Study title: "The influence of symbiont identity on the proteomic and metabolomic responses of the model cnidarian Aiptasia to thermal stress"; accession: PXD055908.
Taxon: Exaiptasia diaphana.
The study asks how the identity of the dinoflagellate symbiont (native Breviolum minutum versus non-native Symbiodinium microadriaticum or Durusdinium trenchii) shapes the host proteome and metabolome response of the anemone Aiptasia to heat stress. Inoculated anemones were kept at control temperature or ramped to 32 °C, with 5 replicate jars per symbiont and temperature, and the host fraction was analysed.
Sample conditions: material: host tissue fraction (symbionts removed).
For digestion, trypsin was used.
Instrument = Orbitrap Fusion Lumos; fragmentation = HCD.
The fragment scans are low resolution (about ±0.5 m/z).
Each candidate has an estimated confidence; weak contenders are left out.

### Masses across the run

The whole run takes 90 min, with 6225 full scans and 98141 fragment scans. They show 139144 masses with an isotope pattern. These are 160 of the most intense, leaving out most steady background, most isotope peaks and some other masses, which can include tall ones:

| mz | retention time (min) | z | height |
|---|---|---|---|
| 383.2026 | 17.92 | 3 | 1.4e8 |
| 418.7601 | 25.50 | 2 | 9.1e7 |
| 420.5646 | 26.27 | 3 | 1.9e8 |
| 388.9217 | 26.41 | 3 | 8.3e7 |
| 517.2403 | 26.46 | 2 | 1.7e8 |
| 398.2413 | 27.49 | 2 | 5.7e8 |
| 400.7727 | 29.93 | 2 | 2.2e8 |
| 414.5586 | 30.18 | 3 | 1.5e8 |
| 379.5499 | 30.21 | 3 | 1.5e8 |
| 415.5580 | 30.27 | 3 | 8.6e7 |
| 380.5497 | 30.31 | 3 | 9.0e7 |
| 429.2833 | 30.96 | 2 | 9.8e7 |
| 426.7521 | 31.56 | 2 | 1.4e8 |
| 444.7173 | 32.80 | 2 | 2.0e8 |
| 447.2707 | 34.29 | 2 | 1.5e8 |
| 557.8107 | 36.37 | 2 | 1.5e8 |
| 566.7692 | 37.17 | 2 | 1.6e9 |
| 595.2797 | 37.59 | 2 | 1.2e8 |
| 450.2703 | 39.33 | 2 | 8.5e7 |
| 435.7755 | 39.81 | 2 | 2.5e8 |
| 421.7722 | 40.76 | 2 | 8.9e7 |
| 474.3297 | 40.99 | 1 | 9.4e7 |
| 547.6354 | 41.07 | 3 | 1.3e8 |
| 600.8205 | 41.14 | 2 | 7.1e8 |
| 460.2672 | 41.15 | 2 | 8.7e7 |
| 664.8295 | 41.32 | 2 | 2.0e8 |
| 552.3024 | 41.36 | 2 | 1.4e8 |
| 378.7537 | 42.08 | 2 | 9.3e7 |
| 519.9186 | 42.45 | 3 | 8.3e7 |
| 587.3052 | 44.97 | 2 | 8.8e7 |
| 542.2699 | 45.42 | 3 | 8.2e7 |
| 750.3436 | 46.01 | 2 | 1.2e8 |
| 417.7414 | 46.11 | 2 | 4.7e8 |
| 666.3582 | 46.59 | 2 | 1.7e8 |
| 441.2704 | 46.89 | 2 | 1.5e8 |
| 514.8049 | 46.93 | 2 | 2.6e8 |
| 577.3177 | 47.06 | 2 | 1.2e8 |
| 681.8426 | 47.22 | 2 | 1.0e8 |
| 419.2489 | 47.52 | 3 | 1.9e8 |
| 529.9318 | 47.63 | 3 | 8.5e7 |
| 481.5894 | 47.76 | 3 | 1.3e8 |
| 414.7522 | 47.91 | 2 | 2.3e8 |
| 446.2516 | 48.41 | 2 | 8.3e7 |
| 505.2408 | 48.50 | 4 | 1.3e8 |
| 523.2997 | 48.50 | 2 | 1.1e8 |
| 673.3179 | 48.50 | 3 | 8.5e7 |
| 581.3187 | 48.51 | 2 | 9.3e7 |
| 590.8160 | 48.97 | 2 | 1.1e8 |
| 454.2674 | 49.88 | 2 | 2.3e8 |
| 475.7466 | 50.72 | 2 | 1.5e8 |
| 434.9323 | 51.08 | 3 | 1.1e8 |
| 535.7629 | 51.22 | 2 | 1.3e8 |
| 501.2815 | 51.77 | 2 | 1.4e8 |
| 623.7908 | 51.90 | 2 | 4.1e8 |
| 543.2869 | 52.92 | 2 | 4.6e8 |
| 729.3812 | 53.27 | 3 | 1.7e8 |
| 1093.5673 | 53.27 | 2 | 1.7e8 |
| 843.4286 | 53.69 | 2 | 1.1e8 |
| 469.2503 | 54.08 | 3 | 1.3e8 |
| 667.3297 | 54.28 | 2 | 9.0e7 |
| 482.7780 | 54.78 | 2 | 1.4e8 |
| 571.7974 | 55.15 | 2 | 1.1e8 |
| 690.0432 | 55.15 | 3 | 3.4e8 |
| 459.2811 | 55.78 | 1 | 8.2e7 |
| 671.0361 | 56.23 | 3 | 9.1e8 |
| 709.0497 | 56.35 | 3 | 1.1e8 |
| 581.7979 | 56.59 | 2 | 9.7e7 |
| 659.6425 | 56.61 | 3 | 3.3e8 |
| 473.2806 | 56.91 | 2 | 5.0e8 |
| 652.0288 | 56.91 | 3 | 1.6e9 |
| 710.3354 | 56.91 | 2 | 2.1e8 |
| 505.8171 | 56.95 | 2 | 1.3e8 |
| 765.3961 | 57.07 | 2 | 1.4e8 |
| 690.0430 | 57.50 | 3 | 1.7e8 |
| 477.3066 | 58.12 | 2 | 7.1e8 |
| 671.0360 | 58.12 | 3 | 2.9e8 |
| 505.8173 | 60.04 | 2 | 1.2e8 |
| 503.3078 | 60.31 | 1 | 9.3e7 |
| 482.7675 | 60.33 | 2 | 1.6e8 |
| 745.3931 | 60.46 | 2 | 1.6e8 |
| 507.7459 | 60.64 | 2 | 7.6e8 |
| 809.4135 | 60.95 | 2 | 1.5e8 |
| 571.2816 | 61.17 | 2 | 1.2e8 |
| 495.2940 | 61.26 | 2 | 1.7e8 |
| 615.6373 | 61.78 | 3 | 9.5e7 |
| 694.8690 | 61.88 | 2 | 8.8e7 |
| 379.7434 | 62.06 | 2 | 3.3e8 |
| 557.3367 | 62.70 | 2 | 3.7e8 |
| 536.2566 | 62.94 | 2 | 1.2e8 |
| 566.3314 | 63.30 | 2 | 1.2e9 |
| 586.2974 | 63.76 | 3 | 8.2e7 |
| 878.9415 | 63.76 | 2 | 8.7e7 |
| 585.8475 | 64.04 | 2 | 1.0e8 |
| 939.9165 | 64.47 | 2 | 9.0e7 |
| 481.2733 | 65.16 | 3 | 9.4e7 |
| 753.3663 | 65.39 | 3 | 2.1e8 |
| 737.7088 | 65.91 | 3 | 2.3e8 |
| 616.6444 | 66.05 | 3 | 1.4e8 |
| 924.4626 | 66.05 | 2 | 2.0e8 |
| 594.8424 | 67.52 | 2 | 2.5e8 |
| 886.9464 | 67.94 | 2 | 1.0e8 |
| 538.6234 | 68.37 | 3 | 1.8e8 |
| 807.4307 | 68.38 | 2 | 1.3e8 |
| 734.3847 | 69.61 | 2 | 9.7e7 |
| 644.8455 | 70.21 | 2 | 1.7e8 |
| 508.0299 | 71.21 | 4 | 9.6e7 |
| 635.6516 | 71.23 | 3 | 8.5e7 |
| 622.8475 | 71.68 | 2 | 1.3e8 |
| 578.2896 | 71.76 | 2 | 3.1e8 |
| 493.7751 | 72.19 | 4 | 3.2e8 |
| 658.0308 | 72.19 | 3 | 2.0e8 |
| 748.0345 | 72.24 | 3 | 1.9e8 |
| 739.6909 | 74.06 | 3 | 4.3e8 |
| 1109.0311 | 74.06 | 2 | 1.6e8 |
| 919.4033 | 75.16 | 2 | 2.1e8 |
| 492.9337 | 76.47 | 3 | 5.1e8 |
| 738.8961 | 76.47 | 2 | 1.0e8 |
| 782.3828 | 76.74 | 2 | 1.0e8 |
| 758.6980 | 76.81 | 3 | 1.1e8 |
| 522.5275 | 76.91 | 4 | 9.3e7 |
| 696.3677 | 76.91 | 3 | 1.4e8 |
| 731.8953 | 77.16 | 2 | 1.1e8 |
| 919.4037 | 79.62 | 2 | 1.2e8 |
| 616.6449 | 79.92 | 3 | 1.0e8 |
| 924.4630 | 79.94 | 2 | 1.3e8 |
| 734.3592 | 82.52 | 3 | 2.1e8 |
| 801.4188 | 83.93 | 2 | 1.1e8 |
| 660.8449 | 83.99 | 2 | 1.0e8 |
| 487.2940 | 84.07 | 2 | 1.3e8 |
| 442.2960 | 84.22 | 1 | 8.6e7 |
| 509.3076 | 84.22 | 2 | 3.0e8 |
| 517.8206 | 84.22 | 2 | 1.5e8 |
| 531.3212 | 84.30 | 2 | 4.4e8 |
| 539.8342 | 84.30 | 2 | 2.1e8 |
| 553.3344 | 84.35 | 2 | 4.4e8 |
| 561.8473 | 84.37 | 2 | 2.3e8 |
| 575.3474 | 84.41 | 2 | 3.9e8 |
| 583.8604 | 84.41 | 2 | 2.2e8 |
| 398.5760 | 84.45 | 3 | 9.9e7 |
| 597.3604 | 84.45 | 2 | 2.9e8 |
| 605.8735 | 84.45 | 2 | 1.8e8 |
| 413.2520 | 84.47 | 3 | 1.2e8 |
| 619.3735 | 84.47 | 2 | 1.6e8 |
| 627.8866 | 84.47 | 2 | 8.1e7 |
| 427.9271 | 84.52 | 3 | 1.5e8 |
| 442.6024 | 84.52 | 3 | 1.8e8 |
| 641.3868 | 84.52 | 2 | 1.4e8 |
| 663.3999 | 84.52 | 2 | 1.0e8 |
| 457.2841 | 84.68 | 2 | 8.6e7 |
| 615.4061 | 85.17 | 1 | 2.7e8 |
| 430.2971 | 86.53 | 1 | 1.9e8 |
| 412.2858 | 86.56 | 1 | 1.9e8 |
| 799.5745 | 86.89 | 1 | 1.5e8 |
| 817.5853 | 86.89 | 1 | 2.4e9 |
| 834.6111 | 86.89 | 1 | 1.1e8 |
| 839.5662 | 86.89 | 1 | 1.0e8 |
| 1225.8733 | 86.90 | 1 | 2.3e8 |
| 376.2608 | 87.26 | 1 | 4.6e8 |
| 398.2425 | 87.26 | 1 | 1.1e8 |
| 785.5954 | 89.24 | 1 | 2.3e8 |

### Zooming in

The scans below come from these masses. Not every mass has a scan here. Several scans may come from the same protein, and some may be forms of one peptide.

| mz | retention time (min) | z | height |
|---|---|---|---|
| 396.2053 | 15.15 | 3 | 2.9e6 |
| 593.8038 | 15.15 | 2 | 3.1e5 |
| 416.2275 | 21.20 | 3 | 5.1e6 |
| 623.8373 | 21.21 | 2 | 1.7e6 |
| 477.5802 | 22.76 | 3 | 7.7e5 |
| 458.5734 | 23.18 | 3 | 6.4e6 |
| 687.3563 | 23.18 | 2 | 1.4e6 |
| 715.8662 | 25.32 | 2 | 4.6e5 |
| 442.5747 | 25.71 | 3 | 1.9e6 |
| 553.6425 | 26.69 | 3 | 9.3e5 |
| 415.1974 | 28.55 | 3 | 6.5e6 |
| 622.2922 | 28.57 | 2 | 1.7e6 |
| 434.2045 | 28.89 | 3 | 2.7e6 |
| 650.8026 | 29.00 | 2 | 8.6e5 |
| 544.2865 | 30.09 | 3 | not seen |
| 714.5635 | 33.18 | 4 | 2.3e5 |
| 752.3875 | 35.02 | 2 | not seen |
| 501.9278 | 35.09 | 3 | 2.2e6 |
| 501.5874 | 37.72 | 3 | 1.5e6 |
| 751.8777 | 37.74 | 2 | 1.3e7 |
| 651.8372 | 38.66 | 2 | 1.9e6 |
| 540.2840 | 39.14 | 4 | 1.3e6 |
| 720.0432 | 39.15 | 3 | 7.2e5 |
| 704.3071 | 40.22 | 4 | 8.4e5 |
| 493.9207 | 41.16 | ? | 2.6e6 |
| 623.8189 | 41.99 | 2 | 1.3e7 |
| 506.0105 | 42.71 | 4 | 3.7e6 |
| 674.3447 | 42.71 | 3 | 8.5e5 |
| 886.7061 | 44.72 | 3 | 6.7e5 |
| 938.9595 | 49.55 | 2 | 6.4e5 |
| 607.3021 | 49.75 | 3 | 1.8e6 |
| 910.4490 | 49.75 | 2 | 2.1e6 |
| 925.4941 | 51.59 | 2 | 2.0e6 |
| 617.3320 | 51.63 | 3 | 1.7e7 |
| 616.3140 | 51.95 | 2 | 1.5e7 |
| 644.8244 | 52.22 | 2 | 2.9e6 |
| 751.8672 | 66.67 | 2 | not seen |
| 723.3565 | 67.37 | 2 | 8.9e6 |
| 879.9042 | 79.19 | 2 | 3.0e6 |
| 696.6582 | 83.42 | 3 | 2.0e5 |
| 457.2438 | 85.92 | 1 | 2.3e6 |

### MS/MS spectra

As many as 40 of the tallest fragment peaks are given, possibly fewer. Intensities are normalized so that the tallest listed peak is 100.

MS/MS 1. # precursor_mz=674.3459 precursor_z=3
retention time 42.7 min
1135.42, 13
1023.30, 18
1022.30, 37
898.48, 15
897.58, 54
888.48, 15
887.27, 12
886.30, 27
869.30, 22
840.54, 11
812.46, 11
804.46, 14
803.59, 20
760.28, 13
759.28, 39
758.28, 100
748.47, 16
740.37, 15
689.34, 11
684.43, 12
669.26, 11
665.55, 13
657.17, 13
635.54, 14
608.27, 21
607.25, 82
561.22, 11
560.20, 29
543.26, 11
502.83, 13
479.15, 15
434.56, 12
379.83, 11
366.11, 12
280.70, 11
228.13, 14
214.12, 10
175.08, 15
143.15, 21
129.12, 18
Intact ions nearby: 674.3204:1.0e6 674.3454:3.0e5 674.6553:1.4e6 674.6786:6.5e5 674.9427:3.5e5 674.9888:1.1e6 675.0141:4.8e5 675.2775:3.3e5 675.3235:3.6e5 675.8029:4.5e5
Peak annotations:
y1 +R 175.08
y5 669.26
y11²⁺ 684.43
y12²⁺ +Q 748.47
y13²⁺ +Q 812.46
y14²⁺ +L 869.30
y15²⁺ +G 897.58
b2 +VQ 228.13
b8²⁺ 434.56
y13-H2O²⁺ 803.59
y15-H2O²⁺ 888.48
Potential peptides: {"VQGLQQDVQNLEHKNDR": "90%"}

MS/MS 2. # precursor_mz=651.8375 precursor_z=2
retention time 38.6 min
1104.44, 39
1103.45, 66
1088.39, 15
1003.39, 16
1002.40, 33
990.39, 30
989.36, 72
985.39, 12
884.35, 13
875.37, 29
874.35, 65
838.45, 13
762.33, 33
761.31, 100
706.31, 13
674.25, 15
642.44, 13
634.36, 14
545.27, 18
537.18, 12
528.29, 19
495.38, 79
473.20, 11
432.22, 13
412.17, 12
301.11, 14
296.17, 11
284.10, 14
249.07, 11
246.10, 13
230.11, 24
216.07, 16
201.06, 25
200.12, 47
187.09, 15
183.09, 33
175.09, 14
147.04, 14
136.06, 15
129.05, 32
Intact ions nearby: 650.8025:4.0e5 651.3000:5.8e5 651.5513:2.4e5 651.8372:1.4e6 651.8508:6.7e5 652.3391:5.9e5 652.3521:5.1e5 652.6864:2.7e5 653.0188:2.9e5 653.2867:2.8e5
Peak annotations:
y1 +R 175.09
y2 +A 246.10
y3 +E[Carbamidomethyl] 432.22
y4 +L 545.27
y5 +E 674.25
y6 +S 761.31
y7 +I 874.35
y8 +Q 1002.40
y9 +T 1103.45
b2 +AQ 200.12
b3 +T 301.11
y4-NH3 528.29
y8-NH3 985.39
b2-NH3 183.09
b3-NH3 284.10
b4-NH3 412.17
y6 iso1 762.33
y7 iso1 875.37
y8 iso1 1003.39
y9 iso1 1104.44
Potential peptides: {"AQTQISELE[Carbamidomethyl]AR": "90%"}

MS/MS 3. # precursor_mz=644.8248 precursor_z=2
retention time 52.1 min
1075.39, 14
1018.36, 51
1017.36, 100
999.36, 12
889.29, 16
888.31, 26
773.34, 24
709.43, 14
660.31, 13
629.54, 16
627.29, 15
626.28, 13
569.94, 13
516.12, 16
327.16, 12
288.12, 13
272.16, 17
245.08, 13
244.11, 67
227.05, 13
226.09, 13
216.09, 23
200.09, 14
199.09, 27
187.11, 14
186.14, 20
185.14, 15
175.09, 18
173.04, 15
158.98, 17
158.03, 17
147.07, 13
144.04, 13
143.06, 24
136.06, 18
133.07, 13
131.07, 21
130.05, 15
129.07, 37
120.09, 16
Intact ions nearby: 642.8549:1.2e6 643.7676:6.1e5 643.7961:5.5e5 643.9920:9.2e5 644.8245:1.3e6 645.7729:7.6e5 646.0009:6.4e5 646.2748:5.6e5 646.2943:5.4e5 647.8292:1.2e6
Peak annotations:
y1 +R 175.09
y2 +L 288.12
y5 +NEE 660.31
y6 +L 773.34
y7 +D 888.31
y8 +E 1017.36
b1 +[Carbamidomethyl]-T 158.98
b2 +I 272.16
b4 +ED 516.12
y1-NH3 158.03
y8-H2O 999.36
a1 131.07
a2 244.11
y7 iso1 889.29
y8 iso1 1018.36
Potential peptides: {"[Carbamidomethyl]-TIEDLNEELR": "80%", "other": "20%"}

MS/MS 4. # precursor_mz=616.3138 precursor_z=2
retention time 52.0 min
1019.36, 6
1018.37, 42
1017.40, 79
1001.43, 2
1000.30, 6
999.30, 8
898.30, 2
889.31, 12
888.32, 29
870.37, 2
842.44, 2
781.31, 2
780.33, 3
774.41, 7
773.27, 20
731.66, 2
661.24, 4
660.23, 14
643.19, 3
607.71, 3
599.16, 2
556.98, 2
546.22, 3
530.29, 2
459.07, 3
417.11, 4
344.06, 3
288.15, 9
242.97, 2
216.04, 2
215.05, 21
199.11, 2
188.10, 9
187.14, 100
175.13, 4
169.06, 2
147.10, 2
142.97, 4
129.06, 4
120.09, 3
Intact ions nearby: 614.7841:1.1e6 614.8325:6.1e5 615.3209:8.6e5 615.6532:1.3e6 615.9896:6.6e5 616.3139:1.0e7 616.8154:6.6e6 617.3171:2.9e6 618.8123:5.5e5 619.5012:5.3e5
Peak annotations:
y1 +R 175.13
y2 +L 288.15
y3 +E 417.11
y4 +E 546.22
y5 +N 660.23
y6 +L 773.27
y7 +D 888.32
y8 +E 1017.40
b2 +TI 215.05
b3 +E 344.06
b4 +D 459.07
y5-NH3 643.19
y7-H2O 870.37
y8-H2O 999.30
a2 187.14
y5 iso1 661.24
y6 iso1 774.41
y7 iso1 889.31
y8 iso1 1018.37
Potential peptides: {"TIEDLNEELR": "99%"}

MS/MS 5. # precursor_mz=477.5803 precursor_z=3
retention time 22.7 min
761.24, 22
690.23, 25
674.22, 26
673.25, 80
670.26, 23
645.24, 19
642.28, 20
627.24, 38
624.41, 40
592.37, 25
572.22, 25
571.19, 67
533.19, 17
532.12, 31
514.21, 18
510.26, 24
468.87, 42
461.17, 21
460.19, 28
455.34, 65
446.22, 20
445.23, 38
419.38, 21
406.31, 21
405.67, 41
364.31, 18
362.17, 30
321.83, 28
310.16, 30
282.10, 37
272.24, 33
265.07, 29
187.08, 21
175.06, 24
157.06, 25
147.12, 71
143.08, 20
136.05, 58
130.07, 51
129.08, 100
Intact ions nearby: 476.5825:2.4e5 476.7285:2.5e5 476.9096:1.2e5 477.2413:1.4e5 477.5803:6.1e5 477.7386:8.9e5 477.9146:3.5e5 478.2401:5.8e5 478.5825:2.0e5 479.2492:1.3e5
Peak annotations:
y1 +K 147.12
y3 +SQ 362.17
y6 +DNV 690.23
y7 +A 761.24
b4 571.19
b5 +V 670.26
y1-H2O 129.08
a1 143.08
b4 iso1 572.22
Potential peptides: {"[Carbamidomethyl]-LRDEVADNVSQK": "50%", "LRDE[Carbamidomethyl]VADNVSQK": "10%", "LRD[Carbamidomethyl]EVADNVSQK": "10%", "other": "30%"}
Too few site-determining ions to place the modification firmly.

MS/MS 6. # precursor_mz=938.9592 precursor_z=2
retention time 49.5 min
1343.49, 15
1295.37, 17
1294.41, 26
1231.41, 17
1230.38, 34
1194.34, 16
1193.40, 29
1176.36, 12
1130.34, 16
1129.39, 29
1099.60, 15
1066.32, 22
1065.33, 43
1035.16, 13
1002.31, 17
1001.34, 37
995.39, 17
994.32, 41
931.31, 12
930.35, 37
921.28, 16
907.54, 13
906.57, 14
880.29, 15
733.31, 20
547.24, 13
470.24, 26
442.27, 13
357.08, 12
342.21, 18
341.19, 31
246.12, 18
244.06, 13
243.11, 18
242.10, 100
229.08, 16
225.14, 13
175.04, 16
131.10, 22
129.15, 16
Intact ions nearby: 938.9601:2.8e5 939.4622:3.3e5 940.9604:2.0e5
Peak annotations:
y1 +R 175.04
y2 +A 246.12
y5 +ATE 547.24
y6 +E[Carbamidomethyl] 733.31
y7 +M[Oxidation] 880.29
y8 +N 994.32
y9 +A 1065.33
y10 +Q 1193.40
y11 +T 1294.41
b2 +LQ 242.10
b3 +V 341.19
b4 +E 470.24
y2-NH3 229.08
y3-H2O 357.08
y10-NH3 1176.36
b2-NH3 225.14
a4 442.27
prec-H2O²⁺ 930.35
y8 iso1 995.39
y9 iso1 1066.32
y10 iso1 1194.34
y11 iso1 1295.37
Potential peptides: {"LQVELTQANM[Oxidation]E[Carbamidomethyl]ATEAR": "70%", "other": "30%"}

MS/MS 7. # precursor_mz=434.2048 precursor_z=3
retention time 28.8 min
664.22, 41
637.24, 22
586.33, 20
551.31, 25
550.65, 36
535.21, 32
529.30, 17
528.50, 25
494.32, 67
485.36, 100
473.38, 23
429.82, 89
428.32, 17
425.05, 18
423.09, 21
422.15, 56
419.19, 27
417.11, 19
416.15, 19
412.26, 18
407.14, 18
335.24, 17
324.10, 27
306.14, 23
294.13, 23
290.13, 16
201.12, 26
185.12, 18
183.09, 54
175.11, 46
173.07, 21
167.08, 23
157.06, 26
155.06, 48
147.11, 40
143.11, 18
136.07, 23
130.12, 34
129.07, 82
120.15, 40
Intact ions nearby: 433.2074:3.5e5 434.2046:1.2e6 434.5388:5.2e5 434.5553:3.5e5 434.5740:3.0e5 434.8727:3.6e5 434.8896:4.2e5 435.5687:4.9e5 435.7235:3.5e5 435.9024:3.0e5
Peak annotations:
y1 +R 175.11
y2 +C[Carbamidomethyl] 335.24
y3 +S 422.15
y4 +I 535.21
y5 +E 664.22
y6²⁺ +H[Carbamidomethyl] 429.82
y7²⁺ +E 494.32
y8²⁺ +L 550.65
y9²⁺ +A 586.33
b2 +EA 201.12
b5 +LEH[Carbamidomethyl] 637.24
y1-H2O 157.06
b2-H2O 183.09
a2 173.07
prec-H2O³⁺ 428.32
y3 iso1 423.09
Potential peptides: {"EALEH[Carbamidomethyl]EISC[Carbamidomethyl]R": "75%", "other": "25%"}

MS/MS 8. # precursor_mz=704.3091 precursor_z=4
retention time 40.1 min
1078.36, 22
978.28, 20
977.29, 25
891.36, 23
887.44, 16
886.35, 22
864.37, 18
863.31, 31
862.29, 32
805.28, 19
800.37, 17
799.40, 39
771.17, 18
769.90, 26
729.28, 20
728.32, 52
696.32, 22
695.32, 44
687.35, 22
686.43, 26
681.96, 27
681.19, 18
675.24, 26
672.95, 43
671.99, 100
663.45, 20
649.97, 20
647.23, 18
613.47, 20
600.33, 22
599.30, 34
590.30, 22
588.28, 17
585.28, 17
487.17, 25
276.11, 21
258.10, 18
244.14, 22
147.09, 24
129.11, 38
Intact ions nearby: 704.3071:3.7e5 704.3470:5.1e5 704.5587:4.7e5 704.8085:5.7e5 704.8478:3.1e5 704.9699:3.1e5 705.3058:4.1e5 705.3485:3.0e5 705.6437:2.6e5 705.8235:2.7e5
Peak annotations:
y1 +K 147.09
y5 585.28
y7 +GY 805.28
y8 +G 862.29
y10 +TD 1078.36
y14²⁺ 769.90
y16²⁺ +NE 891.36
b5 599.30
b6 +E 728.32
b7 +A 799.40
b8 +S 886.35
a1 or y1-H2O 129.11
y9 or b17²⁺ 977.29
b6 iso1 729.28
b7 iso1 800.37
Potential peptides: {"RLESIEASM[Oxidation]NETDDETDGGYSDHVK": "99%"}

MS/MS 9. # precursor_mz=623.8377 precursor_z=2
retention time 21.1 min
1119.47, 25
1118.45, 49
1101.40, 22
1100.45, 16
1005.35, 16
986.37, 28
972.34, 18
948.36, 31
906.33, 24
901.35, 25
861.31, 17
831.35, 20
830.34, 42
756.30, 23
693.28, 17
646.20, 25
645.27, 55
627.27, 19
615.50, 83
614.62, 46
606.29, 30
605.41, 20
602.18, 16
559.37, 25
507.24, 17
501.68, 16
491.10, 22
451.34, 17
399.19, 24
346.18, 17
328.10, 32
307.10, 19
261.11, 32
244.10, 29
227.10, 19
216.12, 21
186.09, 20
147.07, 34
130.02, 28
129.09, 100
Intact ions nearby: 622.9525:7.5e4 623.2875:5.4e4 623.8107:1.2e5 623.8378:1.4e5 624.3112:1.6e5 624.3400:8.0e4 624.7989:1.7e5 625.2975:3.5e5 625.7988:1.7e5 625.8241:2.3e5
Peak annotations:
y1 +K 147.07
y2 +N 261.11
y4 +TE 491.10
y7 +QLE 861.31
y8 +S 948.36
y10 +GI 1118.45
b2 +KG 186.09
b6 627.27
b7 +E 756.30
b9 +TE 986.37
b10 +N 1100.45
y1-H2O 129.09
y2-NH3 244.10
y5-H2O 602.18
y10-NH3 1101.40
prec-H2O²⁺ 614.62
y10 iso1 1119.47
Potential peptides: {"KGISQLETENK": "99%"}

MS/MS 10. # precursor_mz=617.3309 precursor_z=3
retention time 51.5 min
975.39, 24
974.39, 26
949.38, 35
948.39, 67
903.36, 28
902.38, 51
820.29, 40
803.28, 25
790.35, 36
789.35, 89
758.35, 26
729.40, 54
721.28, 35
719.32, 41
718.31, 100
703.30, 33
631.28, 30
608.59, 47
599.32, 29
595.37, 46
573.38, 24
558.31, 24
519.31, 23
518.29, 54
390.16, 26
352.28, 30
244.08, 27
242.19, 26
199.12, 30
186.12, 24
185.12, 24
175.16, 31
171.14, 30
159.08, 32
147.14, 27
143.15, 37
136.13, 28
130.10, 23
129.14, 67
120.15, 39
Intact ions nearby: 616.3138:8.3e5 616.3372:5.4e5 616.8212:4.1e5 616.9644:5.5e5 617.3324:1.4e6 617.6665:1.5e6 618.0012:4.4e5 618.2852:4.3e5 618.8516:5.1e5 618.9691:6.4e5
Peak annotations:
y1 +R 175.16
y3 +SQ 390.16
y4 +Q 518.29
y5 +L 631.28
y6 +S 718.31
y7 +A 789.35
y8 +L 902.38
y11²⁺ +SVQ 608.59
b6 721.28
b7 +V 820.29
b8 +Q 948.39
b6-H2O 703.30
b7-NH3 803.28
immonium Y 136.13
y4 iso1 519.31
y6 iso1 719.32
y7 iso1 790.35
y8 iso1 903.36
b8 iso1 949.38
Potential peptides: {"KYENVSVQLASLQSQR": "99%"}

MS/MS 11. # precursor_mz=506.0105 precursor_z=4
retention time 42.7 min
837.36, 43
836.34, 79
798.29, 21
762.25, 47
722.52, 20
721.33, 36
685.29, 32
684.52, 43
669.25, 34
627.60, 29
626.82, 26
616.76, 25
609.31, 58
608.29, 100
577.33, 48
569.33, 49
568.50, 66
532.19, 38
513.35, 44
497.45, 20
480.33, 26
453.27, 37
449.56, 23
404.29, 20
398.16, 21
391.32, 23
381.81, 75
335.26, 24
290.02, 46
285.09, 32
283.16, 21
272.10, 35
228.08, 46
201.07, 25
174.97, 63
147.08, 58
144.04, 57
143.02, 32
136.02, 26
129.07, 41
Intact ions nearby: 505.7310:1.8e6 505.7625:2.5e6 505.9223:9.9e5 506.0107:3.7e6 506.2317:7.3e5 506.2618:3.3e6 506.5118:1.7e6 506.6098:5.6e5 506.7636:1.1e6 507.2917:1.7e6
The same neutral mass as scan 1, at another charge and at about the same time. The peaks in common include scan 1's b2, y1, y5 and y11²⁺.
Peak annotations:
y1 +R 174.97
y2 +D 290.02
y3 +N 404.29
y4 +K 532.19
y5 +H 669.25
y5²⁺ 335.26
y6 +E 798.29
y8²⁺ +NL 513.35
y9²⁺ +Q 577.33
y10²⁺ +V 626.82
y11²⁺ +D 684.52
b2 +VQ 228.08
b3 +G 285.09
b4 +L 398.16
Potential peptides: {"VQGLQQDVQNLEHKNDR": "99%"}

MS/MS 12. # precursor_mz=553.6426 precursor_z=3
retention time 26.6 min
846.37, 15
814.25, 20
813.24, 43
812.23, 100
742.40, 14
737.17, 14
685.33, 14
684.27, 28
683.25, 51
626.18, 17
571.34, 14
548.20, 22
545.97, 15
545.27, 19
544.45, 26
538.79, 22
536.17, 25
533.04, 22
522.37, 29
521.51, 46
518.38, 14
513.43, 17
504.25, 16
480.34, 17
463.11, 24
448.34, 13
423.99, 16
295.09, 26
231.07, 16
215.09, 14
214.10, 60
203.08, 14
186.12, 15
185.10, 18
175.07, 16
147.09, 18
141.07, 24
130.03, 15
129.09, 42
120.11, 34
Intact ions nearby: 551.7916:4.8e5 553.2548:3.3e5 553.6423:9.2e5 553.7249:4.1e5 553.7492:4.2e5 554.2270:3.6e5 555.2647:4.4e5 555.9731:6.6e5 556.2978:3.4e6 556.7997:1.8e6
Peak annotations:
y1 +K 147.09
y7 846.37
y7²⁺ 423.99
y13²⁺ 737.17
b5 571.34
y1-H2O 129.09
Potential peptides: {"[Carbamidomethyl]-KGISQLETENKNLK": "20%", "K[Carbamidomethyl]GISQLETENKNLK": "10%", "other": "70%"}
Too few site-determining ions to place the modification firmly.

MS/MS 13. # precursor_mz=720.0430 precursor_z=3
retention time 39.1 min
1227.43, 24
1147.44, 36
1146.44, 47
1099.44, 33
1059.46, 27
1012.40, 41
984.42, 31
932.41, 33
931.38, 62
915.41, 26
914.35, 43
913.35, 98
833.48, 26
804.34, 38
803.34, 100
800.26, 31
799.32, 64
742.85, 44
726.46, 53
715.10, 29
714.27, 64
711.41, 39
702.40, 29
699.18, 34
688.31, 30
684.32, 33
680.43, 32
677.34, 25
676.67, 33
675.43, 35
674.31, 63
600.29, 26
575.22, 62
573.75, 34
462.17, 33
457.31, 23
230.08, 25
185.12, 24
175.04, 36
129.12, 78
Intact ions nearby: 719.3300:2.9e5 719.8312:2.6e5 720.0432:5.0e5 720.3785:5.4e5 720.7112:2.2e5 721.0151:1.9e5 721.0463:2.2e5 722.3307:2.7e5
Peak annotations:
y1 +R 175.04
y4 +ASE 462.17
y5 +I 575.22
y6 +V 674.31
y7 +E 803.34
y8 +K 931.38
y9 +Q 1059.46
y10 +S 1146.44
y10²⁺ 573.75
y12²⁺ +NV 680.43
b6 684.32
b7 +D 799.32
b8 +N 913.35
b8²⁺ 457.31
b9 +V 1012.40
b10 +S 1099.44
b11 +Q 1227.43
b13²⁺ +KE 742.85
prec-H2O³⁺ 714.27
y6 iso1 675.43
b7 iso1 800.26
y7 iso1 804.34
b8 iso1 914.35
y8 iso1 932.41
y10 iso1 1147.44
Potential peptides: {"LRDEVADNVSQKEVIASER": "99%"}

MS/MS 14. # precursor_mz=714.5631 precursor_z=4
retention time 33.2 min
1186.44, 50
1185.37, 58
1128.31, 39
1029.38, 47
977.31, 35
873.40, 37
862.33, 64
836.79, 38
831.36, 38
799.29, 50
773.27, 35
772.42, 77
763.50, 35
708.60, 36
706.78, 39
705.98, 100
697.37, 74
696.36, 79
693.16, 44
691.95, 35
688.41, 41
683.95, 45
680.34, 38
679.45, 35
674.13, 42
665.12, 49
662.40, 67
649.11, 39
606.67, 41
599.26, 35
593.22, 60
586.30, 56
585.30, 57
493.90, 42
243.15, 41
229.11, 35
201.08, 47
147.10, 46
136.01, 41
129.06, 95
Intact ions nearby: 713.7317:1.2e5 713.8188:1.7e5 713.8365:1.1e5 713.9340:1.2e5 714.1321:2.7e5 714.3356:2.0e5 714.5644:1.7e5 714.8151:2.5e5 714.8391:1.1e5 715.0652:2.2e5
Peak annotations:
y1 +K 147.10
y5 585.30
y8 +GGY 862.33
y9 +D 977.31
y18²⁺ 1029.38
y21²⁺ +IEA 1185.37
b5 599.26
b7 +EA 799.29
a1 or y1-H2O 129.06
immonium Y 136.01
Potential peptides: {"RLESIEASMNETDDE[Carbamidomethyl]TDGGYSDHVK": "10%", "RLESIEASMNE[Carbamidomethyl]TDDETDGGYSDHVK": "10%", "RLESIEASMNETDD[Carbamidomethyl]ETDGGYSDHVK": "10%", "RLESIEASMNETD[Carbamidomethyl]DETDGGYSDHVK": "10%", "other": "60%"}
Too few site-determining ions to place the modification firmly.

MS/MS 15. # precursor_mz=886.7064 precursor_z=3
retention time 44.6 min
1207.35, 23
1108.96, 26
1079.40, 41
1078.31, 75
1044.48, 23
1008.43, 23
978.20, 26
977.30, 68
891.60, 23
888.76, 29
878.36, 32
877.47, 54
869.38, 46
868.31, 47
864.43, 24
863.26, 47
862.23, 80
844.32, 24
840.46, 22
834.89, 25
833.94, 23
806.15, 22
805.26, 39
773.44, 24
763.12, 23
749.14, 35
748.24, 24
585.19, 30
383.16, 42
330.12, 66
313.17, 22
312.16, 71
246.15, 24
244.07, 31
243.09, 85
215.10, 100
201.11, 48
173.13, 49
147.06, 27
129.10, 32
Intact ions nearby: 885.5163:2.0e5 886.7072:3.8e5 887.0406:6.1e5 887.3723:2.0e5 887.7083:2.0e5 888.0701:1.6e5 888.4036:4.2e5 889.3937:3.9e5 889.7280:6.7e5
Relative to scan 8, this peptide measures about 156.11 Da lighter. Recurring here: that scan's y1, y5, y7, y8, y10 and y16²⁺.
Peak annotations:
y1 +K 147.06
y2 +V 246.15
y3 +H 383.16
y5 +SD 585.19
y6 +Y 748.24
y7 +G 805.26
y8 +G 862.23
y9 +D 977.30
y10 +T 1078.31
y16²⁺ 891.60
y18²⁺ +SM[Oxidation] 1008.43
b2 +LE 243.09
b3 +S 330.12
y1-H2O 129.10
y8-H2O 844.32
a2 215.10
y11 or b22²⁺ 1207.35
y7 iso1 806.15
y8 iso1 863.26
y9 iso1 978.20
y10 iso1 1079.40
Potential peptides: {"LESIEASM[Oxidation]NETDDETDGGYSDHVK": "99%"}

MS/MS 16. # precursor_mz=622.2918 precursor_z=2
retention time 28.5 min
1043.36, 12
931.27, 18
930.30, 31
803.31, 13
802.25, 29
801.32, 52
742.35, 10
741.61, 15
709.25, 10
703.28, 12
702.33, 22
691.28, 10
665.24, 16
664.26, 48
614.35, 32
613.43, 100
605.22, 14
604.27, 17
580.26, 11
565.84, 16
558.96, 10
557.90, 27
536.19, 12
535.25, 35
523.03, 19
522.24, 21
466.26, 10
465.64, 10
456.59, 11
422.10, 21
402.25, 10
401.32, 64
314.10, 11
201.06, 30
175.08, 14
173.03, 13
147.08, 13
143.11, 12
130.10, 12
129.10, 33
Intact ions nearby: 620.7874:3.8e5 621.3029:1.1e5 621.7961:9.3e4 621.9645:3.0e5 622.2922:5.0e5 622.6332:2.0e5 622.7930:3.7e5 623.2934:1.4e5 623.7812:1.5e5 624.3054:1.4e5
Peak annotations:
y1 +R 175.08
y3 +SC[Carbamidomethyl] 422.10
y4 +I 535.25
y5 +E 664.26
y6 +H 801.32
y6²⁺ 401.32
y7 +E 930.30
y7²⁺ 465.64
y8 +L 1043.36
y8²⁺ 522.24
y9²⁺ +A 557.90
b2 +EA 201.06
b3 +L 314.10
b5 +EH 580.26
b6 +E 709.25
b6-H2O 691.28
a2 173.03
prec-H2O²⁺ 613.43
y4 iso1 536.19
y5 iso1 665.24
y6 iso1 802.25
y7 iso1 931.27
Potential peptides: {"EALEHEISC[Carbamidomethyl]R": "99%"}

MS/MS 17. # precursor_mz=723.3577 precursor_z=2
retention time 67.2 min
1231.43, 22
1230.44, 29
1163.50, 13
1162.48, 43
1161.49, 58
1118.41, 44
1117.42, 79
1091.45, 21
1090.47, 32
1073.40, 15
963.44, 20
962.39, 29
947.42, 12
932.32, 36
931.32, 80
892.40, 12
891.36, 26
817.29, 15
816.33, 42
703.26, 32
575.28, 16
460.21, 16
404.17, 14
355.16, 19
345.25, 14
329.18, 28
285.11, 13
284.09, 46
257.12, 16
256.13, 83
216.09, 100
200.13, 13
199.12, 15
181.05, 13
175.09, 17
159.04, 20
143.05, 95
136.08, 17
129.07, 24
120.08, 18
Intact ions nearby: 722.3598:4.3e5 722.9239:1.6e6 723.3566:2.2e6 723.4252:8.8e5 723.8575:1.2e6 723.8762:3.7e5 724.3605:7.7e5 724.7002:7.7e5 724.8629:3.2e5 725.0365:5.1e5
Peak annotations:
y1 +R 175.09
y3 +VA 345.25
y4 +D 460.21
y5 +D 575.28
y6 +Q 703.26
y7 +L 816.33
y8 +D 931.32
y9 +W 1117.42
y10 +L 1230.44
b2 +SQ 216.09
b3 +L 329.18
b2-NH3 199.12
a9 1073.40
immonium W 159.04
y7 iso1 817.29
y8 iso1 932.32
y9 iso1 1118.41
y10 iso1 1231.43
Potential peptides: {"SQLWDLQDDVAR": "99%"}

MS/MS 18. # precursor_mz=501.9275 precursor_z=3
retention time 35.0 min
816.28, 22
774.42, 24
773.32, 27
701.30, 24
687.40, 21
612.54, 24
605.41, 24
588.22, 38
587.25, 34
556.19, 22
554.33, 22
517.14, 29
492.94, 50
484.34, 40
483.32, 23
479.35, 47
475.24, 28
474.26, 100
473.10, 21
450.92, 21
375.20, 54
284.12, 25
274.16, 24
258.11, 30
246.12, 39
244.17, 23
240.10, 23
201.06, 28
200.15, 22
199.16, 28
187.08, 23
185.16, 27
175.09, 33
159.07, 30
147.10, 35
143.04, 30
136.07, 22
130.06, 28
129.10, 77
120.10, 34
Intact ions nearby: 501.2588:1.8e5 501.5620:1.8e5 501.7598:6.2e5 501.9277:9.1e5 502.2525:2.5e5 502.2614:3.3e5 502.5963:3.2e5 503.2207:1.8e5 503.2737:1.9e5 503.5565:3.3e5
Peak annotations:
y1 +R 175.09
y2 +A 246.12
y3 +E 375.20
y4 +V 474.26
y5 +L 587.25
b2 +EK 258.11
b4 +SQ 473.10
b6 +VE 701.30
b7 +D 816.28
b2-H2O 240.10
b5-H2O 554.33
y4 iso1 475.24
Potential peptides: {"EKSQVEDTLVEAR": "99%"}

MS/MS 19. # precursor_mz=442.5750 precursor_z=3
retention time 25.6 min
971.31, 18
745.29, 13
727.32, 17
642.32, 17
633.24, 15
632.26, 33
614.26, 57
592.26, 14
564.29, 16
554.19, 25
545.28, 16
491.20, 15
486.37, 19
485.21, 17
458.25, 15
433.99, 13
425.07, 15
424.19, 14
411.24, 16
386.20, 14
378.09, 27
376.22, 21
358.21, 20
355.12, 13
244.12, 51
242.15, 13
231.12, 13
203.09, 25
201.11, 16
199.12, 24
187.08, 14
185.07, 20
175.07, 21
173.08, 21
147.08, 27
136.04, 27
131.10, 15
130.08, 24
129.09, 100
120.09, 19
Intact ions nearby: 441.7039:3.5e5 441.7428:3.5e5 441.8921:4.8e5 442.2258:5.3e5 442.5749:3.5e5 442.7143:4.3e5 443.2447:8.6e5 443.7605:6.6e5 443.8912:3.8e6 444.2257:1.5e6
Peak annotations:
y1 +K 147.08
y3²⁺ +HL 199.12
y8 971.31
y8²⁺ 486.37
b2 +LK 242.15
b3 +L 355.12
y1-H2O 129.09
Potential peptides: {"LKLSDENEHLK": "99%"}

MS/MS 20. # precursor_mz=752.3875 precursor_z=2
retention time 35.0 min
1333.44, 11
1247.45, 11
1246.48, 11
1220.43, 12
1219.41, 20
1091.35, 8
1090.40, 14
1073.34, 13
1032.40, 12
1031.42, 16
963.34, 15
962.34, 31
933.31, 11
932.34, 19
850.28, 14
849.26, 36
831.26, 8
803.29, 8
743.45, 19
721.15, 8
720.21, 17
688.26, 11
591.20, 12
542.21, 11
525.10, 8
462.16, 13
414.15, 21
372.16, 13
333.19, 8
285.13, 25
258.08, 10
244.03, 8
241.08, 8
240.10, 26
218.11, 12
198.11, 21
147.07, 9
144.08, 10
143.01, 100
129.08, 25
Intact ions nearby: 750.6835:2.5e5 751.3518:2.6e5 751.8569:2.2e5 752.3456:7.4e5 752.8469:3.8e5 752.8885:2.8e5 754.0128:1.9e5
Peak annotations:
y6 688.26
y7 +D 803.29
y8 +E 932.34
y9 +V 1031.42
y11 +SQ 1246.48
b2 +EK 258.08
b2-H2O 240.10
prec-H2O²⁺ 743.45
y8 iso1 933.31
y9 iso1 1032.40
y11 iso1 1247.45
Potential peptides: {"EKSQVEDTLVEAR": "90%"}

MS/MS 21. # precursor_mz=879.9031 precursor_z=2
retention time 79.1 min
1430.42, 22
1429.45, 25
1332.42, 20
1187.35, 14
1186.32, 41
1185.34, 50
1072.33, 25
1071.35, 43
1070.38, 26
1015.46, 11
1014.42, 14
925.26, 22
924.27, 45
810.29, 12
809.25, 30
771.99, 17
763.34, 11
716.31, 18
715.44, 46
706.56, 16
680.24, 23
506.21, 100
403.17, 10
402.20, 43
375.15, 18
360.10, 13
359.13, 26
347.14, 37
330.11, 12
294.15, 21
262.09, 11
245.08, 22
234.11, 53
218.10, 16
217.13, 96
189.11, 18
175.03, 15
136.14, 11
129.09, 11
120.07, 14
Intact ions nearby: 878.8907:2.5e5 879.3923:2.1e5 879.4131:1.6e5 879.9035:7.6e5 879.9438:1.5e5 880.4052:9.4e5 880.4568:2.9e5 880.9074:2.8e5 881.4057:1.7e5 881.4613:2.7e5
Peak annotations:
y1 +R 175.03
y4 +GAV 402.20
y6 +YD 680.24
y7 +E 809.25
y8 +D 924.27
y9 +F 1071.35
y10 +N 1185.34
y11 +F 1332.42
y12 +P 1429.45
y12²⁺ 715.44
y13²⁺ +L 771.99
b2 +SE 217.13
b3 +L 330.11
a2 189.11
immonium F 120.07
immonium Y 136.14
y4 iso1 403.17
y7 iso1 810.29
y8 iso1 925.26
y9 iso1 1072.33
y10 iso1 1186.32
y12 iso1 1430.42
Potential peptides: {"SELPFNFDEYDGAVR": "99%"}

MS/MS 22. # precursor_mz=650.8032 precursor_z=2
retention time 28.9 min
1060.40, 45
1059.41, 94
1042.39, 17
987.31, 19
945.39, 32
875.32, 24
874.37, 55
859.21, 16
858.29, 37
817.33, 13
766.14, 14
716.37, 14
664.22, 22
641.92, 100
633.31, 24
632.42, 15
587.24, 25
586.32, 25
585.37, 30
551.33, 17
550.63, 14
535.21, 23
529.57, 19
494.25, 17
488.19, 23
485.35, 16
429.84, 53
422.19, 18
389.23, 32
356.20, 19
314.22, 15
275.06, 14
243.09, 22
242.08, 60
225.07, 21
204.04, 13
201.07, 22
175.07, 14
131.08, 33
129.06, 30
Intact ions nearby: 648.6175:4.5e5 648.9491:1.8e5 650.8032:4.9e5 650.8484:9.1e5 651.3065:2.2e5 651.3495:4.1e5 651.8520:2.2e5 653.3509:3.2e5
Compared with scan 16, this peptide measures about 57.02 Da heavier. Recurring here: scan 16's b2, b3, y1, y3, y4 and y5. Moved by the same mass, divided by the ion's charge: scan 16's b6 to 766.14, y6 to 858.29, y6²⁺ to 429.84, y7 to 987.31, y7²⁺ to 494.25.
Peak annotations:
y1 +R 175.07
y3 +SC[Carbamidomethyl] 422.19
y4 +I 535.21
y5 +E 664.22
y6 +H[Carbamidomethyl] 858.29
y6²⁺ 429.84
y7 +E 987.31
y7²⁺ 494.25
y8²⁺ +L 550.63
b2 +EA 201.07
b3 +L 314.22
b6 +EH[Carbamidomethyl]E 766.14
prec-H2O²⁺ 641.92
y6 iso1 859.21
Potential peptides: {"EALEH[Carbamidomethyl]EISC[Carbamidomethyl]R": "75%", "other": "25%"}

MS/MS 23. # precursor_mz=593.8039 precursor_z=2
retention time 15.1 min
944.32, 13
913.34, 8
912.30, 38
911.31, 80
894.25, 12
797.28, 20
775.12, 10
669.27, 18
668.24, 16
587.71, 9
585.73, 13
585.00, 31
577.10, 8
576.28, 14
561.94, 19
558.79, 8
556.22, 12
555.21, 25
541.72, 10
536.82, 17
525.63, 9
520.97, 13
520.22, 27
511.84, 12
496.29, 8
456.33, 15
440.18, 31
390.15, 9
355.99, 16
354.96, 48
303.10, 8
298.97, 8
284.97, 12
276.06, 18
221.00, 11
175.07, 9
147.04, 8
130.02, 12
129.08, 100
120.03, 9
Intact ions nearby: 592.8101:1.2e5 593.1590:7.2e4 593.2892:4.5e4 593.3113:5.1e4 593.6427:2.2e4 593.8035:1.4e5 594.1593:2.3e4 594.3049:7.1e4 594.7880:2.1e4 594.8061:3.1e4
Peak annotations:
y1 +R 175.07
y2 +Q 303.10
y3 +H 440.18
y4 +D 555.21
y5 +I 668.24
y6 +E 797.28
y7 +N 911.31
y7²⁺ 456.33
y8²⁺ +K 520.22
b2 +FK 276.06
b3 +N 390.15
y2-H2O 284.97
prec-H2O²⁺ 585.00
y4 iso1 556.22
y7 iso1 912.30
Potential peptides: {"FKNEIDHQR": "99%"}

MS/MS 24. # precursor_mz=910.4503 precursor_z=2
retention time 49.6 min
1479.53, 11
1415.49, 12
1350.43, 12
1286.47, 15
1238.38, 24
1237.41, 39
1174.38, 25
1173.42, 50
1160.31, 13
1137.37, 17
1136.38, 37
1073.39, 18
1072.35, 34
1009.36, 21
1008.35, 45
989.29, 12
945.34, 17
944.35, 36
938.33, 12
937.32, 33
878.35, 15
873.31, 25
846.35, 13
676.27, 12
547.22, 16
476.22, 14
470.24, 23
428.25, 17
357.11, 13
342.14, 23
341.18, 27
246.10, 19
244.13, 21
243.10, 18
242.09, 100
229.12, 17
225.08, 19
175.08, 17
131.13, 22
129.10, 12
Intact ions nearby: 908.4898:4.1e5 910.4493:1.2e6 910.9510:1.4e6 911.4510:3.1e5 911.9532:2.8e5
Peak annotations:
y1 +R 175.08
y2 +A 246.10
y4 +TE 476.22
y5 +A 547.22
y6 +E 676.27
y8 +NM[Oxidation] 937.32
y9 +A 1008.35
y10 +Q 1136.38
y11 +T 1237.41
y12 +L 1350.43
y13 +E 1479.53
b2 +LQ 242.09
b3 +V 341.18
b4 +E 470.24
y2-NH3 229.12
y3-H2O 357.11
b2-NH3 225.08
y8 iso1 938.33
y9 iso1 1009.36
y10 iso1 1137.37
y11 iso1 1238.38
Potential peptides: {"LQVELTQANM[Oxidation]EATEAR": "99%"}

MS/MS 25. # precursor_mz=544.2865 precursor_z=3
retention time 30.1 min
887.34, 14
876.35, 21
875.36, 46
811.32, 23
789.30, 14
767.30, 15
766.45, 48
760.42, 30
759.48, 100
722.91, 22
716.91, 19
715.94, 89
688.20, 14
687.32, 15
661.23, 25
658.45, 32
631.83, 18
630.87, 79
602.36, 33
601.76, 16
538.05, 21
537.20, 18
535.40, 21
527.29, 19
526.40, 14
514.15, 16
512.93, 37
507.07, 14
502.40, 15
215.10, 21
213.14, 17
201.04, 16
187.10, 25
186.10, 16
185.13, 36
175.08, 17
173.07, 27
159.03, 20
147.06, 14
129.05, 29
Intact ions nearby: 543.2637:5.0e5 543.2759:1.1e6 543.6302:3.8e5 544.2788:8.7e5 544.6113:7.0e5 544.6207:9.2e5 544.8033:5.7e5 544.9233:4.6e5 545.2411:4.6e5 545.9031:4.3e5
Peak annotations:
y1 +K 147.06
y9²⁺ 537.20
y10²⁺ +E 601.76
y11²⁺ +L 658.45
y12²⁺ +E 722.91
y13²⁺ +S 766.45
b2 +VS 187.10
y1-H2O 129.05
y4-H2O 526.40
y4-NH3 527.29
b10-H2O²⁺ 535.40
a2 159.03
Potential peptides: {"VSELEASNEQLQRK": "99%"}

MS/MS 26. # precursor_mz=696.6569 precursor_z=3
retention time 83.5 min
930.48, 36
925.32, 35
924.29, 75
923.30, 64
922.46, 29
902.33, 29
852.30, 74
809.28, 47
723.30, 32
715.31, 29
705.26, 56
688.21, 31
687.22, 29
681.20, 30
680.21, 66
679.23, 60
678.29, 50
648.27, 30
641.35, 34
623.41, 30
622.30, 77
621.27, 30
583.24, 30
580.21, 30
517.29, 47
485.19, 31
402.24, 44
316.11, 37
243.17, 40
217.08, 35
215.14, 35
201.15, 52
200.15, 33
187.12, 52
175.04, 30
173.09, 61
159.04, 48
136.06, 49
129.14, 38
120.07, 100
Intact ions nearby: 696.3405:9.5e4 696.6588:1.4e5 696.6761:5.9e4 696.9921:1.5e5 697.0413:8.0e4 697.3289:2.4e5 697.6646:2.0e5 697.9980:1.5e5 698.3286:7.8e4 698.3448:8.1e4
Compared with scan 21, the neutral mass is about 329.16 Da heavier. Shared peaks include that scan's y1, y4, y6, y7, y8 and y12²⁺.
Peak annotations:
y1 +R 175.04
y4 +GAV 402.24
y5 +D 517.29
y6 +Y 680.21
y7 +E 809.28
y8 +D 924.29
y12²⁺ 715.31
b2 +TV 201.15
b10²⁺ 583.24
b12²⁺ +DE 705.26
a2 173.09
immonium F 120.07
immonium Y 136.06
y6 iso1 681.20
y8 iso1 925.32
Potential peptides: {"TVESELPFNFDEYDGAVR": "99%"}

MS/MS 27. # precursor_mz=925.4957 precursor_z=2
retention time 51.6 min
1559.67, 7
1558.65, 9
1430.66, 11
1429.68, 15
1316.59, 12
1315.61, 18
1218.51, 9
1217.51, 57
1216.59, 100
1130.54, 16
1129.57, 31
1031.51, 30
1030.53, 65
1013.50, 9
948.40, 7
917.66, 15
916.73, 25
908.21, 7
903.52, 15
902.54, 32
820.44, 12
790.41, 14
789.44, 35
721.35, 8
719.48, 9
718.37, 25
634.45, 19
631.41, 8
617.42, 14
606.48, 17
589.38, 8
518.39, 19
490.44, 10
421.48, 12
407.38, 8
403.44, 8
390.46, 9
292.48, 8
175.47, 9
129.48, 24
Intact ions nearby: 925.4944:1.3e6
Same neutral mass as scan 10, at another charge and at about the same time. Shared peaks include that scan's b7, b8, y3, y4, y5, y6, y7 and y8.
Peak annotations:
y3 +SQR 390.46
y4 +Q 518.39
y5 +L 631.41
y6 +S 718.37
y7 +A 789.44
y8 +L 902.54
y9 +Q 1030.53
y10 +V 1129.57
y11 +S 1216.59
y13 +NV 1429.68
y14 +E 1558.65
b3 +KYE 421.48
b5 +NV 634.45
b6 +S 721.35
b7 +V 820.44
b8 +Q 948.40
y9-NH3 1013.50
b3-H2O 403.44
b5-NH3 617.42
a5 606.48
y12 or b12-NH3 1315.61
prec-H2O²⁺ 916.73
y6 iso1 719.48
y7 iso1 790.41
y8 iso1 903.52
y9 iso1 1031.51
y10 iso1 1130.54
y11 iso1 1217.51
y13 iso1 1430.66
y14 iso1 1559.67
Potential peptides: {"KYENVSVQLASLQSQR": "99%"}

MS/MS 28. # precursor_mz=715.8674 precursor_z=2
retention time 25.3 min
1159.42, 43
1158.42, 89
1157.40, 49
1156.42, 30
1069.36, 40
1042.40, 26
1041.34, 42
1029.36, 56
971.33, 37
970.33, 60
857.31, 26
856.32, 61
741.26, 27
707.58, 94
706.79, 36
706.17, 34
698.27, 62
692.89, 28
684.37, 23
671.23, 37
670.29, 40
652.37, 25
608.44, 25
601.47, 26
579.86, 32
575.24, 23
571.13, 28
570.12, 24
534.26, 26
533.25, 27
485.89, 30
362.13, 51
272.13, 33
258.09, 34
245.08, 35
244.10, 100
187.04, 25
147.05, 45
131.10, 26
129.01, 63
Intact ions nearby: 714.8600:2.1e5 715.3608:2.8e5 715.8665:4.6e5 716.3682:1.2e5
Peak annotations:
y1 +K 147.05
y3 +SQ 362.13
y5 +NV 575.24
b4 571.13
b5 +V 670.29
b6 +A 741.26
b7 +D 856.32
b8 +N 970.33
b8²⁺ 485.89
b9 +V 1069.36
b10 +S 1156.42
y1-H2O 129.01
y2-NH3 258.09
b5-H2O 652.37
prec-H2O²⁺ 706.79
prec-NH3²⁺ 707.58
b7 iso1 857.31
b8 iso1 971.33
Potential peptides: {"LRDE[Carbamidomethyl]VADNVSQK": "30%", "LRD[Carbamidomethyl]EVADNVSQK": "30%", "[Carbamidomethyl]-LRDEVADNVSQK": "5%", "other": "35%"}
Too few site-determining ions to place the modification firmly.

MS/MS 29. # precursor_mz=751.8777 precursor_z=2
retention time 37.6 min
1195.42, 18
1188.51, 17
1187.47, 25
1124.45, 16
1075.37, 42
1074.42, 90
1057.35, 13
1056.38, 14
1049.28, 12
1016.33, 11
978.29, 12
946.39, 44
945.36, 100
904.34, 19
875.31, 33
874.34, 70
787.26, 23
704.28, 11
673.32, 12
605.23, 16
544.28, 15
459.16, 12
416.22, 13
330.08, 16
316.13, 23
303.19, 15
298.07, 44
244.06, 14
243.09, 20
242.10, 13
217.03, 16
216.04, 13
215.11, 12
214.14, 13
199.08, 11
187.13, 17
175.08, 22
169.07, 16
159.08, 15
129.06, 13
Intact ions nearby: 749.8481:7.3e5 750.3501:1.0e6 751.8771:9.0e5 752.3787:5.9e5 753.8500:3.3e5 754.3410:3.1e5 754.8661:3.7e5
Peak annotations:
y1 +R 175.08
y2 +Q 303.19
y3 +L 416.22
y4 +Q 544.28
y5 +E 673.32
y6 +N 787.26
y7 +S 874.34
y8 +A 945.36
y9 +E 1074.42
y10 +L 1187.47
b2 +VS 187.13
b3 +E 316.13
y9-H2O 1056.38
b2-H2O 169.07
b3-H2O 298.07
a2 159.08
y7 iso1 875.31
y8 iso1 946.39
y9 iso1 1075.37
y10 iso1 1188.51
Potential peptides: {"VSELEASNEQLQR": "99%"}

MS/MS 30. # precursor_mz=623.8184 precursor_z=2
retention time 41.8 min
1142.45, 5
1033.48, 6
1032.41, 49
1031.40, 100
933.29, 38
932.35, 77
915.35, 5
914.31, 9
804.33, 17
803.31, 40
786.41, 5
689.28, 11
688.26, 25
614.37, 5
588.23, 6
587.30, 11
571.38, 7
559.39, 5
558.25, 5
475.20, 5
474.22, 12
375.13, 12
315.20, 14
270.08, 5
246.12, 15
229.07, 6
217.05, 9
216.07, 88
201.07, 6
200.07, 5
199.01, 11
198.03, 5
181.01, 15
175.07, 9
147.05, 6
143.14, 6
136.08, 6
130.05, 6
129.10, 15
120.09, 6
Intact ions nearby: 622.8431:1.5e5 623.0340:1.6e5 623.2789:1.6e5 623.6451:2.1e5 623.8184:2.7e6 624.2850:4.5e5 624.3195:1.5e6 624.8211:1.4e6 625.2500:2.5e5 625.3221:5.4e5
Compared with scan 20, the neutral mass is about 257.14 Da lighter. Shared peaks include that scan's y6, y7, y8 and y9.
Peak annotations:
y1 +R 175.07
y2 +A 246.12
y3 +E 375.13
y4 +V 474.22
y5 +L 587.30
y6 +T 688.26
y7 +D 803.31
y8 +E 932.35
y9 +V 1031.40
b2 +SQ 216.07
b3 +V 315.20
b5 +ED 559.39
y2-NH3 229.07
y7-NH3 786.41
y10-NH3 1142.45
y10-H2O²⁺ 571.38
b2-H2O 198.03
b2-NH3 199.01
y4 iso1 475.20
y6 iso1 689.28
y7 iso1 804.33
y8 iso1 933.29
y9 iso1 1032.41
Potential peptides: {"SQVEDTLVEAR": "99%"}

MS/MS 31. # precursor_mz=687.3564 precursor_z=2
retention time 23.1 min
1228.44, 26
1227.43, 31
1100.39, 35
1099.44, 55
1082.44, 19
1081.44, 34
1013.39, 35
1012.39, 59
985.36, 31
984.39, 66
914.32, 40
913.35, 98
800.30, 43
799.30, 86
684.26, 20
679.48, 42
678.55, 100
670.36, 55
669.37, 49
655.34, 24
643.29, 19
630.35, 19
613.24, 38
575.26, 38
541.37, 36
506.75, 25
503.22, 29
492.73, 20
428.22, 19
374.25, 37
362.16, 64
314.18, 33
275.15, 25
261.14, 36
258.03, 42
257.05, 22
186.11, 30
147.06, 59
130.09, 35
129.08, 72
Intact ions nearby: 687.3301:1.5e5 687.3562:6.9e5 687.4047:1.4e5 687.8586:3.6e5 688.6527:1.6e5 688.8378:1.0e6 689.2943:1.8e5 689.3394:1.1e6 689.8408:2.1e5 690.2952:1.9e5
Compared with scan 13, this peptide measures about 784.41 Da lighter. Shared peaks include scan 13's b6, b7, b8, b9, b10 and b11. Moved by the same mass: that scan's y8 to 147.06 (y1 here), y9 to 275.15 (y2 here), y10 to 362.16 (y3 here).
Peak annotations:
y1 +K 147.06
y2 +Q 275.15
y3 +S 362.16
y5 +NV 575.26
b5 613.24
b6 +A 684.26
b7 +D 799.30
b8 +N 913.35
b9 +V 1012.39
b9²⁺ 506.75
b10 +S 1099.44
b11 +Q 1227.43
y1-H2O 129.08
y2-H2O 257.05
b10-H2O 1081.44
prec-H2O²⁺ 678.55
b7 iso1 800.30
b8 iso1 914.32
b9 iso1 1013.39
b10 iso1 1100.39
b11 iso1 1228.44
Potential peptides: {"LRDEVADNVSQK": "99%"}

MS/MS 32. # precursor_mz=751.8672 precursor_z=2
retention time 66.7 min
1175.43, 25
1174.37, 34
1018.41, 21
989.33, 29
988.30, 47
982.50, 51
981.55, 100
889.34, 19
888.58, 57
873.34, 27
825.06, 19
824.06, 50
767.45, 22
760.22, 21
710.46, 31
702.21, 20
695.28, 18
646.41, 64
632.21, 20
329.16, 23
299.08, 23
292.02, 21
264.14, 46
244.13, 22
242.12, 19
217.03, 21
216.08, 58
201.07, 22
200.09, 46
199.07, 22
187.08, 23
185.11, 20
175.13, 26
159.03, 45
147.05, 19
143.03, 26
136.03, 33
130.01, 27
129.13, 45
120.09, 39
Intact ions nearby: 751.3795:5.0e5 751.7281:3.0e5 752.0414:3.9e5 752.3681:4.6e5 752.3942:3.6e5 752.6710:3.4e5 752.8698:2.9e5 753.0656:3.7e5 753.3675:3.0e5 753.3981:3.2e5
Peak annotations:
y1 +R 175.13
y5 632.21
y6 +Q 760.22
y7 +L 873.34
y8 +D 988.30
y9 +W 1174.37
b2 +SQ 216.08
b3 +L 329.16
b2-NH3 199.07
immonium W 159.03
y8 iso1 989.33
y9 iso1 1175.43
Potential peptides: {"SQLWDLQD[Carbamidomethyl]DVAR": "40%", "SQLWDLQDD[Carbamidomethyl]VAR": "35%", "other": "25%"}
Too few site-determining ions to place the modification firmly.

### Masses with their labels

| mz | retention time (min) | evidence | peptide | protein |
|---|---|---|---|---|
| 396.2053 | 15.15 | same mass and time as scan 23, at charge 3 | FKNEIDHQR | Uncharacterized protein (A0A913XQA7) |
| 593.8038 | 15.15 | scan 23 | FKNEIDHQR | Uncharacterized protein (A0A913XQA7) |
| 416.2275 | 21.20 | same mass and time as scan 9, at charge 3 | KGISQLETENK | Uncharacterized protein (A0A913XQA7) |
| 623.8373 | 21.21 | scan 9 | KGISQLETENK | Uncharacterized protein (A0A913XQA7) |
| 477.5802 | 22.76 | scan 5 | [Carbamidomethyl]-LRDEVADNVSQK (only a guess) | Uncharacterized protein (A0A913XQA7), if the peptide is right |
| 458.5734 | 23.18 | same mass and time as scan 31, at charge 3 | LRDEVADNVSQK | Uncharacterized protein (A0A913XQA7) |
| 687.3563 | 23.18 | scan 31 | LRDEVADNVSQK | Uncharacterized protein (A0A913XQA7) |
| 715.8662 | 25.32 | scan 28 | LRDE[Carbamidomethyl]VADNVSQK (only a guess) | Uncharacterized protein (A0A913XQA7), if the peptide is right |
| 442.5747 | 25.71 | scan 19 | LKLSDENEHLK | Uncharacterized protein (A0A913XQA7) |
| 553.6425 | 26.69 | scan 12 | [Carbamidomethyl]-KGISQLETENKNLK (only a guess) | Uncharacterized protein (A0A913XQA7), if the peptide is right |
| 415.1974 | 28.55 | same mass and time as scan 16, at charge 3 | EALEHEISC[Carbamidomethyl]R | Uncharacterized protein (A0A913XQA7) |
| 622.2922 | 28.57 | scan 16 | EALEHEISC[Carbamidomethyl]R | Uncharacterized protein (A0A913XQA7) |
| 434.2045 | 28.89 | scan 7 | EALEH[Carbamidomethyl]EISC[Carbamidomethyl]R (uncertain) | Uncharacterized protein (A0A913XQA7), if the peptide is right |
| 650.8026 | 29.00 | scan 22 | EALEH[Carbamidomethyl]EISC[Carbamidomethyl]R (uncertain) | Uncharacterized protein (A0A913XQA7), if the peptide is right |
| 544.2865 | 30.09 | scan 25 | VSELEASNEQLQRK | Uncharacterized protein (A0A913XQA7) |
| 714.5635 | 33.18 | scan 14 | RLESIEASMNETDDE[Carbamidomethyl]TDGGYSDHVK (only a guess) | Uncharacterized protein (A0A913XQA7), if the peptide is right |
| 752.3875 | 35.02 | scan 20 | EKSQVEDTLVEAR | Uncharacterized protein (A0A913XQA7) |
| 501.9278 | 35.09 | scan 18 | EKSQVEDTLVEAR | Uncharacterized protein (A0A913XQA7) |
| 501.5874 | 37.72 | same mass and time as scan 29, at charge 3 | VSELEASNEQLQR | Uncharacterized protein (A0A913XQA7) |
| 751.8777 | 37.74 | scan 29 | VSELEASNEQLQR | Uncharacterized protein (A0A913XQA7) |
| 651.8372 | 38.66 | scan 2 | AQTQISELE[Carbamidomethyl]AR | Uncharacterized protein (A0A913XQA7) |
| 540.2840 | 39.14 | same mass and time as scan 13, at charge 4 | LRDEVADNVSQKEVIASER | Uncharacterized protein (A0A913XQA7) |
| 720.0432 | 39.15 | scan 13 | LRDEVADNVSQKEVIASER | Uncharacterized protein (A0A913XQA7) |
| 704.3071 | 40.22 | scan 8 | RLESIEASM[Oxidation]NETDDETDGGYSDHVK | Uncharacterized protein (A0A913XQA7) |
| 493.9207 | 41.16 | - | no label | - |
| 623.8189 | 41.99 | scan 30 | SQVEDTLVEAR | Uncharacterized protein (A0A913XQA7) |
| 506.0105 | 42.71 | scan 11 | VQGLQQDVQNLEHKNDR | Uncharacterized protein (A0A913XQA7) |
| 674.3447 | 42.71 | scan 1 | VQGLQQDVQNLEHKNDR | Uncharacterized protein (A0A913XQA7) |
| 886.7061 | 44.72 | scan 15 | LESIEASM[Oxidation]NETDDETDGGYSDHVK | Uncharacterized protein (A0A913XQA7) |
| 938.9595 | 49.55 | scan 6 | LQVELTQANM[Oxidation]E[Carbamidomethyl]ATEAR (uncertain) | Uncharacterized protein (A0A913XQA7), if the peptide is right |
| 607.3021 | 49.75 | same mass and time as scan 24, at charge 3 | LQVELTQANM[Oxidation]EATEAR | Uncharacterized protein (A0A913XQA7) |
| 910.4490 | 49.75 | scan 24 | LQVELTQANM[Oxidation]EATEAR | Uncharacterized protein (A0A913XQA7) |
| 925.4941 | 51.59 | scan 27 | KYENVSVQLASLQSQR | Uncharacterized protein (A0A913XQA7) |
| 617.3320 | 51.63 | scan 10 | KYENVSVQLASLQSQR | Uncharacterized protein (A0A913XQA7) |
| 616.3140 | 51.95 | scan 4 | TIEDLNEELR | Uncharacterized protein (A0A913XQA7) |
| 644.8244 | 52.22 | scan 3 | [Carbamidomethyl]-TIEDLNEELR (uncertain) | Uncharacterized protein (A0A913XQA7), if the peptide is right |
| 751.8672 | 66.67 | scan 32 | SQLWDLQD[Carbamidomethyl]DVAR (only a guess) | Uncharacterized protein (A0A913XQA7), if the peptide is right |
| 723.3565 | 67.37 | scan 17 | SQLWDLQDDVAR | Uncharacterized protein (A0A913XQA7) |
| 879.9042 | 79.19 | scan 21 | SELPFNFDEYDGAVR | Uncharacterized protein (A0A913XQA7) |
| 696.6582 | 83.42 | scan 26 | TVESELPFNFDEYDGAVR | Uncharacterized protein (A0A913XQA7) |
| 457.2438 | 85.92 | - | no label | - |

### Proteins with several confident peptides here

- Scans 1, 2, 4, 8, 9, 10, 11, 13, 15, 16, 17, 18, 19, 20, 21, 23, 24, 25, 26, 27, 29, 30 and 31: 20 peptides of Uncharacterized protein (A0A913XQA7). These scans cover residues 1831-1846, 1902-1911, 1943-1959, 1970-1979, 1984-2019, 2039-2059, 2121-2139, 2149-2164, 2175-2185, 2203-2220, 2249-2272 and 2320-2333 of its 2799 residues. Scans 3, 5, 6, 7, 12, 14, 22, 28 and 32 may belong here too.